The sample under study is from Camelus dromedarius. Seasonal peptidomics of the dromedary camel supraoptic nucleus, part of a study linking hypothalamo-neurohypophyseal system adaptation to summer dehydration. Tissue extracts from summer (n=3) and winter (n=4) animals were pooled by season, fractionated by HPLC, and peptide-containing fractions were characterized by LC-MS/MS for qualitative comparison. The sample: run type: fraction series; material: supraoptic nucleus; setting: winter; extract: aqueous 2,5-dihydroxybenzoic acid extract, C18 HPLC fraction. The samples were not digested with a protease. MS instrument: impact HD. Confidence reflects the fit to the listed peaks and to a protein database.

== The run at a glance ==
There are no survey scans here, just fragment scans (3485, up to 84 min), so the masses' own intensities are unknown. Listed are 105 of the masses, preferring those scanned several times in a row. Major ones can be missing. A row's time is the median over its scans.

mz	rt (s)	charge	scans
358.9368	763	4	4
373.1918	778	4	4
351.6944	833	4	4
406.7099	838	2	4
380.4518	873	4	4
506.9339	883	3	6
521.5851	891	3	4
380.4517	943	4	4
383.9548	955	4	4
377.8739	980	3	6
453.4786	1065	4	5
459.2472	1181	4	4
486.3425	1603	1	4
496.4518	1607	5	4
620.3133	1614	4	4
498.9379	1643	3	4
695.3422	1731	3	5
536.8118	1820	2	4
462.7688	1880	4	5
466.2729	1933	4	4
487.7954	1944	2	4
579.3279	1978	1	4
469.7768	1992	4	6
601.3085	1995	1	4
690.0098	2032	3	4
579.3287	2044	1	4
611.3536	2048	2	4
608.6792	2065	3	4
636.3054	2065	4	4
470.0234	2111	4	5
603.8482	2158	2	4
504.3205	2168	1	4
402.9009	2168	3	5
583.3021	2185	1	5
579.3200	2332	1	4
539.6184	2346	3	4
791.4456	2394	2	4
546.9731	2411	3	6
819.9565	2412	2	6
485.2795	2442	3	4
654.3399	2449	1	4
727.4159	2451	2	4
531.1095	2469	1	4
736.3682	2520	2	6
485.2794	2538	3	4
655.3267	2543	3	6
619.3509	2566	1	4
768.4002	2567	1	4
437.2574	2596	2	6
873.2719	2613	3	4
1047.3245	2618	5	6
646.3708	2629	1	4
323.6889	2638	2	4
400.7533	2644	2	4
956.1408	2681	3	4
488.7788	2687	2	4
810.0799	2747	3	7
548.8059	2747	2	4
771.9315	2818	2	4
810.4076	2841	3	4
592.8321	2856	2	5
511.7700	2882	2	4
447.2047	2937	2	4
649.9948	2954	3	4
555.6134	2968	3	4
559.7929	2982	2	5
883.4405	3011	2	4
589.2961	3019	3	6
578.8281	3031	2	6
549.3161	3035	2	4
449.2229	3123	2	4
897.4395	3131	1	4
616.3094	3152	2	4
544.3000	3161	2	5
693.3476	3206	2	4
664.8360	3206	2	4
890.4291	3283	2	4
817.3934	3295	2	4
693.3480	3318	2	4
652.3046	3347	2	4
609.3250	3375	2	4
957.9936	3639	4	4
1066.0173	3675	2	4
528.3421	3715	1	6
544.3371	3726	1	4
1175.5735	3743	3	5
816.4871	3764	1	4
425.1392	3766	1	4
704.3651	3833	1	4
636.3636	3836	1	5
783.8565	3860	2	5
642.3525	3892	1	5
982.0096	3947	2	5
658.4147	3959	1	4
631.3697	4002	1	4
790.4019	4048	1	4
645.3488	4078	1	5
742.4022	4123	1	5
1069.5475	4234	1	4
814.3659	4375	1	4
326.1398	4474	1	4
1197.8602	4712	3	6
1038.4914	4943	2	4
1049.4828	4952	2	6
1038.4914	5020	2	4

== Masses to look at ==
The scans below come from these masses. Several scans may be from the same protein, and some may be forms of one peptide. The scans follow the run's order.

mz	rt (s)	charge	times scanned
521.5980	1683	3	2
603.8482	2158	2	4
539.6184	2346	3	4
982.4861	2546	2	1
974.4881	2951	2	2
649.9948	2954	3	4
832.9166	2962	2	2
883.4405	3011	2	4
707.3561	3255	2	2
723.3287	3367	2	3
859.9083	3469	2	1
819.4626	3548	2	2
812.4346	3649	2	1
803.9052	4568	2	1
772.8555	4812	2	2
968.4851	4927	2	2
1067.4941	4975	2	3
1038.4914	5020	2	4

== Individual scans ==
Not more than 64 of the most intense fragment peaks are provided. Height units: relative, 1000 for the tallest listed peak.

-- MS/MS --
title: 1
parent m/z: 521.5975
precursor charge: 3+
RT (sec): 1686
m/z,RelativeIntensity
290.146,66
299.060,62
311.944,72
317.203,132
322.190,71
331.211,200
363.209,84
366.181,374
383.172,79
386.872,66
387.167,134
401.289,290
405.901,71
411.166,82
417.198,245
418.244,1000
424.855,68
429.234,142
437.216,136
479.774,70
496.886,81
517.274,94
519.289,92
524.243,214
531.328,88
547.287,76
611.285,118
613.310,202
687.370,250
Peak identities: 613.310 (y4); 366.181 (b3); 437.216 (b4); 524.243 (b5); 611.285 (b6); 383.172 (int. HASS); 411.166 (int. DHAS)
Top hit: LDHASSPNKRFYQ
Probability correct: 90%

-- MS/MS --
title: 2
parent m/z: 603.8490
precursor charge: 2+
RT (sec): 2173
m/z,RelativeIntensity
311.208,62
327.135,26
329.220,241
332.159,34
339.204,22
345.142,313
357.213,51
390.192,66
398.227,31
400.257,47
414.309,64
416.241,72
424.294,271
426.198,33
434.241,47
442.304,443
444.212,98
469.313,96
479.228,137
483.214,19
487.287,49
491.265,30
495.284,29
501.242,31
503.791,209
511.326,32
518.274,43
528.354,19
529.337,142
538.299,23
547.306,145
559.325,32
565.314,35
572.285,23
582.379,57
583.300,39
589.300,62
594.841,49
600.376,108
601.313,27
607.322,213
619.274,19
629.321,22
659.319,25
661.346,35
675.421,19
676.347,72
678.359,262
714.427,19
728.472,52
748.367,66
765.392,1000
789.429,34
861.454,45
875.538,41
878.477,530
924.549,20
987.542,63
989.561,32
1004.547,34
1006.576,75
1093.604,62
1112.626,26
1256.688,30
Peak identities: 332.159 (y4); 479.228 (y5); 607.322 (y6); 678.359 (y7); 765.392 (y8); 878.477 (y9); 1006.576 (y10); 503.791 (y10++); 1093.604 (y11); 547.306 (y11++); 329.220 (b3); 442.304 (b4); 529.337 (b5); 600.376 (b6); 728.472 (b7); 875.538 (b8); 559.325 (b11++); 748.367 (y8-NH3); 861.454 (y9-NH3); 538.299 (y11-H2O++); 311.208 (b3-H2O); 424.294 (b4-H2O); 511.326 (b5-H2O); 414.309 (a4); 594.841 (p-H2O++); 400.257 (int. KLSA); 434.241 (int. SAKF)
Top hit: ISKLSAKFGGQA
Probability correct: 99%

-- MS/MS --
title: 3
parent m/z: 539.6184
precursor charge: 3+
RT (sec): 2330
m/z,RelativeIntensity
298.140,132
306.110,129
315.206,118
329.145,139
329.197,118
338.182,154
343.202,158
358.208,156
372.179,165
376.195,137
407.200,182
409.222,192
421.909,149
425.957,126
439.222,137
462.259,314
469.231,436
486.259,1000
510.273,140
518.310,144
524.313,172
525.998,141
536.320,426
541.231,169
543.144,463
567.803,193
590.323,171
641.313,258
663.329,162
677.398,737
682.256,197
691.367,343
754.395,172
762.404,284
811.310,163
Peak identities: 462.259 (y4); 590.323 (y5); 691.367 (y6); 762.404 (y7); 641.313 (b6); 754.395 (b7)
Top hit: MTTVHAITATQKTVD
Probability correct: 90%

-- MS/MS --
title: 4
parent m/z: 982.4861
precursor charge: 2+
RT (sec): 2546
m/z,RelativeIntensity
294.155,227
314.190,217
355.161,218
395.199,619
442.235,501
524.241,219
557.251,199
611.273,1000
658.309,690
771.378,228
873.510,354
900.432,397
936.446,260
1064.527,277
Peak identities: 395.199 (y3); 524.241 (y4); 611.273 (y5); 936.446 (y8); 1064.527 (y9); 442.235 (b4); 658.309 (b6); 771.378 (b7); 900.432 (b8)
Top hit: IAQESEIEKPIDSETKM[Oxidation]
Probability correct: 99%

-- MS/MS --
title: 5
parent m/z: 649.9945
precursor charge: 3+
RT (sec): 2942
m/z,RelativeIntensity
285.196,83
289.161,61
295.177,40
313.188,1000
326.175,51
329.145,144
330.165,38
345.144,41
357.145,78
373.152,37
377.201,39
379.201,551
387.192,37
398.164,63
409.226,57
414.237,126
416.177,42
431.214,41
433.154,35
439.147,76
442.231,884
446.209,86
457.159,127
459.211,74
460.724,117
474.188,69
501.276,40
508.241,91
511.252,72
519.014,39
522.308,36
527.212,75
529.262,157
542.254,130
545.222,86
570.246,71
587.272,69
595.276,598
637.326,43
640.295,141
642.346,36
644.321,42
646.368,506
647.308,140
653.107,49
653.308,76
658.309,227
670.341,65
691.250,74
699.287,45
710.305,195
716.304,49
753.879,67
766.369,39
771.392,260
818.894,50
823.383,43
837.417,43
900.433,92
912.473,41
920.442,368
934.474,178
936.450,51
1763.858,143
Relative to scan 4, the neutral mass is about 16.00 Da lighter. Recurring here: scan 4's b4, b6, b7 and b8. Shifted by that mass: that scan's y3 to 379.201, y4 to 508.241, y5 to 595.276, y8 to 920.442.
Peak identities: 379.201 (y3); 508.241 (y4); 595.276 (y5); 710.305 (y6); 823.383 (y7); 920.442 (y8); 460.724 (y8++); 753.879 (y13++); 1763.858 (y15); 313.188 (b3); 442.231 (b4); 529.262 (b5); 658.309 (b6); 771.392 (b7); 900.433 (b8); 637.326 (y11-NH3++); 295.177 (b3-H2O); 511.252 (b5-H2O); 640.295 (b6-H2O); 285.196 (a3); 414.237 (a4); 644.321 (p-NH3+++); 329.145 (int. AQE); 330.165 (int. SEI); 345.144 (int. QES); 416.177 (int. AQES); 459.211 (int. ESEI); 474.188 (int. QESE)
Top hit: IAQESEIEKPIDSETKM
Probability correct: 99%

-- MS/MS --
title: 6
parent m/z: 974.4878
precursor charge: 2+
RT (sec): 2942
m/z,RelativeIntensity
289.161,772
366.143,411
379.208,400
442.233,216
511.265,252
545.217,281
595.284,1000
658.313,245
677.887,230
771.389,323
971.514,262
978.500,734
The same neutral mass as scan 5, in a different charge state and at about the same time. Shared peaks include scan 5's b4, b6, b7, y3 and y5.
Peak identities: 379.208 (y3); 595.284 (y5); 442.233 (b4); 658.313 (b6); 771.389 (b7); 511.265 (b5-H2O)
Top hit: IAQESEIEKPIDSETKM
Probability correct: 90%

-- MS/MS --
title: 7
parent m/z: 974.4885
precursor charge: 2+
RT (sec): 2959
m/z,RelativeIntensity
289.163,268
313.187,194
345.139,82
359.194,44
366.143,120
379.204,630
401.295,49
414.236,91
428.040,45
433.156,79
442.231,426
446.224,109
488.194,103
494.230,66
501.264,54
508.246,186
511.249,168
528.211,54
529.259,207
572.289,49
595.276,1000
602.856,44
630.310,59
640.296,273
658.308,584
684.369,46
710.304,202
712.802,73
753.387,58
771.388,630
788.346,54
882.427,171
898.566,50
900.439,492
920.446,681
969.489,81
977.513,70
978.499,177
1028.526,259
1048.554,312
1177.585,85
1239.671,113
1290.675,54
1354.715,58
Same neutral mass as scan 5, in a different charge state and at about the same time. The peaks in common include scan 5's b6, b7, b8, y3, y4, y5, y6 and y8.
Peak identities: 379.204 (y3); 508.246 (y4); 595.276 (y5); 710.304 (y6); 920.446 (y8); 1048.554 (y9); 1177.585 (y10); 1290.675 (y11); 882.427 (y15++); 313.187 (b3); 442.231 (b4); 529.259 (b5); 658.308 (b6); 771.388 (b7); 900.439 (b8); 1028.526 (b9); 511.249 (b5-H2O); 640.296 (b6-H2O); 753.387 (b7-H2O); 414.236 (a4); 630.310 (a6); 359.194 (int. ETK); 433.156 (int. DSET); 446.224 (int. SETK)
Top hit: IAQESEIEKPIDSETKM
Probability correct: 99%

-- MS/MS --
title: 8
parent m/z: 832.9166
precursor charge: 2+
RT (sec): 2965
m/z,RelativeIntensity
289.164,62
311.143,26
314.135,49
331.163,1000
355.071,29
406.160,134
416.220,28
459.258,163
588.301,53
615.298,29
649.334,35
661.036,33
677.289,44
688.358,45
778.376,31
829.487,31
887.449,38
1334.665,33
Peak identities: 331.163 (y3); 459.258 (y4); 588.301 (y5); 887.449 (y8); 406.160 (b3); 778.376 (b6); 1334.665 (b11); 314.135 (y3-NH3)
Top hit: FEEPKFEAVEKPQS
Probability correct: 90%

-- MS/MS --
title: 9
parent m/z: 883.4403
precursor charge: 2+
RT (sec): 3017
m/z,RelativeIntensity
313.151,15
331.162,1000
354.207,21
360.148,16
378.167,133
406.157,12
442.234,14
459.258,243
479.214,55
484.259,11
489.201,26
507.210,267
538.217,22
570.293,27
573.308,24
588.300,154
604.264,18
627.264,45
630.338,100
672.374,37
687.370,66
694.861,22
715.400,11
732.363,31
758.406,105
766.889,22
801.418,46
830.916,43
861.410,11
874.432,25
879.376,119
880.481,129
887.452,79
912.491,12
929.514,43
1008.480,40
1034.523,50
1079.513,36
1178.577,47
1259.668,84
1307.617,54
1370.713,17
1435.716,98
Against scan 8, the neutral mass is about 101.05 Da heavier. Recurring here: that scan's y3, y4, y5 and y8. Moved by the same mass: that scan's b3 to 507.210 (b4 here), b11 to 1435.716 (b12 here).
Peak identities: 331.162 (y3); 459.258 (y4); 588.300 (y5); 687.370 (y6); 758.406 (y7); 887.452 (y8); 1034.523 (y9); 1259.668 (y11); 630.338 (y11++); 694.861 (y12++); 378.167 (b3); 507.210 (b4); 604.264 (b5); 732.363 (b6); 1008.480 (b8); 1079.513 (b9); 1178.577 (b10); 1307.617 (b11); 1435.716 (b12); 766.889 (b13++); 830.916 (b14++); 313.151 (y3-H2O); 442.234 (y4-NH3); 570.293 (y5-H2O); 1370.713 (y12-H2O); 489.201 (b4-H2O); 861.410 (b7-H2O); 479.214 (a4); 874.432 (p-H2O++); 573.308 (int. PKFEA); 672.374 (int. PKFEAV)
Top hit: TFEEPKFEAVEKPQS
Probability correct: 99%

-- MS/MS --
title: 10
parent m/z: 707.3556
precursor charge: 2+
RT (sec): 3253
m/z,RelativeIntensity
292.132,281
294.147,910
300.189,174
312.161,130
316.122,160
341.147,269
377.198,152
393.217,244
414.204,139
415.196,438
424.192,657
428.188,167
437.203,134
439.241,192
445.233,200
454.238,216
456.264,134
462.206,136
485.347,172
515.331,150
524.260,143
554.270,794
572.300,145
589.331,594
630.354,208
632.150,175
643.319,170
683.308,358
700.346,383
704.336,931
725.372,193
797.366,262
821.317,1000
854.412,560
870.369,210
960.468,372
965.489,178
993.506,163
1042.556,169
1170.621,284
Peak identities: 515.331 (y4); 630.354 (y5); 960.468 (y8); 1170.621 (y10); 341.147 (b3); 454.238 (b4); 437.203 (b4-NH3)
Top hit: NEPLSNEDRNLL
Probability correct: 90%

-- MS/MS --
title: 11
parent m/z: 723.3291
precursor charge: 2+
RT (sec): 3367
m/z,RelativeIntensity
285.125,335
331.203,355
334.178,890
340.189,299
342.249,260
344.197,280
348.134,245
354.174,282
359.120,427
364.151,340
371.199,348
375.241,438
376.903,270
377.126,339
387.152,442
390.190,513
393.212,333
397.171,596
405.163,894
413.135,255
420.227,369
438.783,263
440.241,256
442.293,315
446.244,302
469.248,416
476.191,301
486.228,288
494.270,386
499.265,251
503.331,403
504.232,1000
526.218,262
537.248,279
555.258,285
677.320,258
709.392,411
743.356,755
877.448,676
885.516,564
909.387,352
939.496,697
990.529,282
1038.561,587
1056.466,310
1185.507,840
Peak identities: 390.190 (y3); 537.248 (y4); 331.203 (b3); 494.270 (b4); 909.387 (b8); 1056.466 (b9); 1185.507 (b10)
Top hit: TKTYGEDNFEEL
Probability correct: 90%

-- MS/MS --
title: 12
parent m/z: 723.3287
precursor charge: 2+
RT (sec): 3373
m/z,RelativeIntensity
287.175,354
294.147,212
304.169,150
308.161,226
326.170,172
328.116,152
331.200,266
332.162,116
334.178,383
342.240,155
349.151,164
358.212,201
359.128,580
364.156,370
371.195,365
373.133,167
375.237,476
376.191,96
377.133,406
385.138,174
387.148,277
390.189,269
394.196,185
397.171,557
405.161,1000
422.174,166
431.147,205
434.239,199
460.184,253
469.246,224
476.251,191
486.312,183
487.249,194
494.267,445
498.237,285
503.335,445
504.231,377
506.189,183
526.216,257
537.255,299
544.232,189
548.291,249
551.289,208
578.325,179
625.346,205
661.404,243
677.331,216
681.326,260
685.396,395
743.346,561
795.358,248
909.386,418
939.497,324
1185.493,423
Same precursor as scan 11 and at about the same time. Recurring here: scan 11's b3, b4, b8, b10, y3 and y4.
Peak identities: 390.189 (y3); 537.255 (y4); 331.200 (b3); 494.267 (b4); 551.289 (b5); 795.358 (b7); 909.386 (b8); 1185.493 (b10); 476.251 (b4-H2O)
Top hit: TKTYGEDNFEEL
Probability correct: 99%

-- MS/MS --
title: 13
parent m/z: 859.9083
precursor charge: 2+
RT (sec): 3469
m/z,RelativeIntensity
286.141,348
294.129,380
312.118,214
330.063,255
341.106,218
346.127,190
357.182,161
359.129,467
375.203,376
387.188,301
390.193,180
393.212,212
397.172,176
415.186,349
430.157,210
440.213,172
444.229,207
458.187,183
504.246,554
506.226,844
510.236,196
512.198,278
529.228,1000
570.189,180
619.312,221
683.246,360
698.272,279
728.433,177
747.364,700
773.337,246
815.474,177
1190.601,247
Peak identities: 506.226 (y4); 619.312 (y5); 747.364 (y7); 1190.601 (y11); 286.141 (b3); 415.186 (b4); 529.228 (b5); 773.337 (b7); 397.172 (b4-H2O); 512.198 (b5-NH3); 387.188 (a4); 430.157 (int. ADEN); 444.229 (int. PFAQ)
Top hit: VADENPFAQGALRSED
Probability correct: 90%

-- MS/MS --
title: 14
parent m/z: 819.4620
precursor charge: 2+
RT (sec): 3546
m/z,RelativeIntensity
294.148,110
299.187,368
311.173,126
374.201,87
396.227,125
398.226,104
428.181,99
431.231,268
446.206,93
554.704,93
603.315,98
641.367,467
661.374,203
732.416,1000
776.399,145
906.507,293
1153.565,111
Peak identities: 374.201 (y4); 431.231 (y5); 641.367 (y7); 906.507 (y10); 299.187 (b3); 661.374 (b7); 732.416 (b8); 396.227 (int. PLGAG)
Top hit: RAAPPPAAPPAPLGAGNL
Probability correct: 90%

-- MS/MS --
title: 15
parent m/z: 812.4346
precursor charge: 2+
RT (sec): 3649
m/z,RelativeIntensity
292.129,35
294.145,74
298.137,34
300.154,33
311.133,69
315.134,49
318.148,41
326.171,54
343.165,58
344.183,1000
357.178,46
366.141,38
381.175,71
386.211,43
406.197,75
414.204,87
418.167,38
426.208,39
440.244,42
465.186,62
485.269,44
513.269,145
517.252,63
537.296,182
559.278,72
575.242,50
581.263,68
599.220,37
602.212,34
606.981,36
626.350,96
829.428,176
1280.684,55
Peak identities: 344.183 (y3); 343.165 (b4); 414.204 (b5); 513.269 (b6); 626.350 (b7); 1280.684 (b14); 326.171 (y3-H2O); 315.134 (int. AGDA)
Top hit: VAGDAVLGPKDVSAPEV
Probability correct: 90%

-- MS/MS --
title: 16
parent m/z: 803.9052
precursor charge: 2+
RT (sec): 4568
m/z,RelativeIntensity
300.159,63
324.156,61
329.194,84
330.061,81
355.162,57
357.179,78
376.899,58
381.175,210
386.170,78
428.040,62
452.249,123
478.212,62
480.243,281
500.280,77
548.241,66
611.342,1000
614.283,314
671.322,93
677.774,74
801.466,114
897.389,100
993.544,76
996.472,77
Peak identities: 611.342 (y6); 993.544 (y10); 386.170 (b4); 614.283 (b6); 897.389 (b9); 996.472 (b10); 324.156 (int. PPE); 357.179 (int. QDL)
Top hit: AADQDLGPEVPPEGVL
Probability correct: 90%

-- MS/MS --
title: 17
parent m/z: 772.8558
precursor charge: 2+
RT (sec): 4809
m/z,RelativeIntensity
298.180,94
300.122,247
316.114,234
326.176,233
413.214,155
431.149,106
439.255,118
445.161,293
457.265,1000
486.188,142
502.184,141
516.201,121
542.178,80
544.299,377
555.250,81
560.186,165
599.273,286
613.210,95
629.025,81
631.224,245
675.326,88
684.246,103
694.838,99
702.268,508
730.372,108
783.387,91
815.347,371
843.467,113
Peak identities: 457.265 (y4); 544.299 (y5); 730.372 (y7); 843.467 (y8); 316.114 (b3); 445.161 (b4); 560.186 (b5); 631.224 (b6); 702.268 (b7); 815.347 (b8); 439.255 (y4-H2O); 542.178 (b5-H2O); 613.210 (b6-H2O); 684.246 (b7-H2O); 300.122 (int. SPD)
Top hit: DAEEDAALGESPDLL
Probability correct: 99%

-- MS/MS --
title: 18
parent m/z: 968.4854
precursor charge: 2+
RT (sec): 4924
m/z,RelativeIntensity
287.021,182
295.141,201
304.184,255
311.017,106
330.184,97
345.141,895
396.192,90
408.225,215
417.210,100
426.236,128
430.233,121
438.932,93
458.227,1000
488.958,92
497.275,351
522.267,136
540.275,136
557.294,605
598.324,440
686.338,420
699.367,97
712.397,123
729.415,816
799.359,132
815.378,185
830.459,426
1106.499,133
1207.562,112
Peak identities: 304.184 (y3); 729.415 (y7); 830.459 (y8); 345.141 (b3); 458.227 (b4); 557.294 (b5); 686.338 (b6); 815.378 (b7); 1106.499 (b9); 1207.562 (b10); 712.397 (y7-NH3); 540.275 (b5-NH3); 430.233 (a4); 426.236 (int. PQSL); 497.275 (int. PQSLA); 598.324 (int. PQSLAT)
Top hit: TNEIVEEQYTPQSLATL
Probability correct: 99%

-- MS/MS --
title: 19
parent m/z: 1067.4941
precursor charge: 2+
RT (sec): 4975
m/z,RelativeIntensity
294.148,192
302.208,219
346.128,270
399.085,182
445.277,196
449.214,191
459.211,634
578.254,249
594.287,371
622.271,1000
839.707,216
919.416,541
Peak identities: 302.208 (y3); 346.128 (b3); 459.211 (b4); 622.271 (b5); 919.416 (b8)
Top hit: TDELYPAEPEAEATEGEILG
Probability correct: 90%

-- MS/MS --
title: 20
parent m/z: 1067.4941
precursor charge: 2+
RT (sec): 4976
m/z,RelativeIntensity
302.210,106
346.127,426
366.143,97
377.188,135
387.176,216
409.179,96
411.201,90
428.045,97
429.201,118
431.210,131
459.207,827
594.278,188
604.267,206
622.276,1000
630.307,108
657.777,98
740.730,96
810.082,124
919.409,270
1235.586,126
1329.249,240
The same precursor as scan 19 and at about the same time. Shared peaks include that scan's b3, b4, b5, b8 and y3.
Peak identities: 302.210 (y3); 346.127 (b3); 459.207 (b4); 622.276 (b5); 919.409 (b8); 604.267 (b5-H2O); 594.278 (a5); 429.201 (int. EGEI)
Top hit: TDELYPAEPEAEATEGEILG
Probability correct: 90%

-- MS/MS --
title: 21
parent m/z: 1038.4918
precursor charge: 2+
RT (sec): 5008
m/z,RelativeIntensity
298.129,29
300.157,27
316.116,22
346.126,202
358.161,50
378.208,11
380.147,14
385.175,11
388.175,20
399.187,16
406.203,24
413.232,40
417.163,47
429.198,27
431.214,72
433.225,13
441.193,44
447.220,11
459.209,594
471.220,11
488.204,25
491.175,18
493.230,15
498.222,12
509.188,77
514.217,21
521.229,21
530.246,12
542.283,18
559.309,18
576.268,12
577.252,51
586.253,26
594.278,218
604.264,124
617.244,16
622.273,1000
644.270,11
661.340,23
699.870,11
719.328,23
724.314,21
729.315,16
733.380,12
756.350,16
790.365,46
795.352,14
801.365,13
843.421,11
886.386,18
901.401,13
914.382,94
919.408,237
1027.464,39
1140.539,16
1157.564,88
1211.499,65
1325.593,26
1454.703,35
Against scan 19, this peptide measures about 58.00 Da lighter. Recurring here: scan 19's b3, b4, b5 and b8.
Peak identities: 559.309 (y5); 1157.564 (y11); 1454.703 (y14); 346.126 (b3); 459.209 (b4); 622.273 (b5); 719.328 (b6); 790.365 (b7); 919.408 (b8); 441.193 (b4-H2O); 604.264 (b5-H2O); 901.401 (b8-H2O); 431.214 (a4); 594.278 (a5); 300.157 (int. GEI); 316.116 (int. EGE); 358.161 (int. DEL); 417.163 (int. TEGE); 429.198 (int. EGEI); 498.222 (int. PEAEA); 521.229 (int. DELY)
Top hit: TDELYPAEPEAEATEGEIL-[Amidated]
Probability correct: 90%

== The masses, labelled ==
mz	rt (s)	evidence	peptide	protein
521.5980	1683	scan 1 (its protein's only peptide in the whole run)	LDHASSPNKRFYQ	Trifunctional enzyme subunit alpha, mitochondrial (A0A5N4D6I3) (rests on one peptide)
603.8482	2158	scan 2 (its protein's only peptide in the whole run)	ISKLSAKFGGQA	Hsc70-interacting protein (A0A5N4DHC2) (rests on one peptide)
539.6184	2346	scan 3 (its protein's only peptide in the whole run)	MTTVHAITATQKTVD	Glyceraldehyde-3-phosphate dehydrogenase (A0A5N4C6U9) (rests on one peptide)
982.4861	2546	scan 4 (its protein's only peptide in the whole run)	IAQESEIEKPIDSETKM[Oxidation]	Amino acid transporter (A0A5N4ECJ4) (rests on one peptide)
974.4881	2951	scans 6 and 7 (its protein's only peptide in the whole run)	IAQESEIEKPIDSETKM	Amino acid transporter (A0A5N4ECJ4) (rests on one peptide)
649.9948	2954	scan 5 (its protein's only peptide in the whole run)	IAQESEIEKPIDSETKM	Amino acid transporter (A0A5N4ECJ4) (rests on one peptide)
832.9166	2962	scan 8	FEEPKFEAVEKPQS	ATP synthase peripheral stalk subunit F6, mitochondrial (A0A5N4EK76)
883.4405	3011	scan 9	TFEEPKFEAVEKPQS	ATP synthase peripheral stalk subunit F6, mitochondrial (A0A5N4EK76)
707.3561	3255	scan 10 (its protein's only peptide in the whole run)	NEPLSNEDRNLL	14-3-3 protein eta (A0A5N4CA29) (rests on one peptide)
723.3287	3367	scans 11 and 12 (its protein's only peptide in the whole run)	TKTYGEDNFEEL	Secretogranin-3 (A0A5N4E2H9) (rests on one peptide)
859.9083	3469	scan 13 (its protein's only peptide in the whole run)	VADENPFAQGALRSED	Gelsolin (rests on one peptide)
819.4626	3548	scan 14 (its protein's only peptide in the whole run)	RAAPPPAAPPAPLGAGNL	AP-2 complex subunit alpha (A0A5N4DQF3) (rests on one peptide)
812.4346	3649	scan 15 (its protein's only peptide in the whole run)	VAGDAVLGPKDVSAPEV	Neurosecretory protein VGF (A0A5N4CWL0) (rests on one peptide)
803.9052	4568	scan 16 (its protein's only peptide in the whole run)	AADQDLGPEVPPEGVL	ProSAAS (rests on one peptide)
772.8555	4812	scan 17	DAEEDAALGESPDLL	Proenkephalin-A (A0A5N4CBV3)
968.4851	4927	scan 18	TNEIVEEQYTPQSLATL	Secretogranin-2 (A0A5N4E709)
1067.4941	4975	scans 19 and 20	TDELYPAEPEAEATEGEILG	Proenkephalin-A (A0A5N4CBV3)
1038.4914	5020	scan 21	TDELYPAEPEAEATEGEIL-[Amidated]	Proenkephalin-A (A0A5N4CBV3)

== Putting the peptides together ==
- Scans 8 and 9: 2 peptides of ATP synthase peripheral stalk subunit F6, mitochondrial (Cadr_000001018, A0A5N4EK76). These scans cover residues 178-192 of its 192 residues.
- Scans 17, 19, 20 and 21: 3 peptides of Proenkephalin-A (Cadr_000027414, A0A5N4CBV3). These scans cover residues 114-133 and 143-157 of its 266 residues.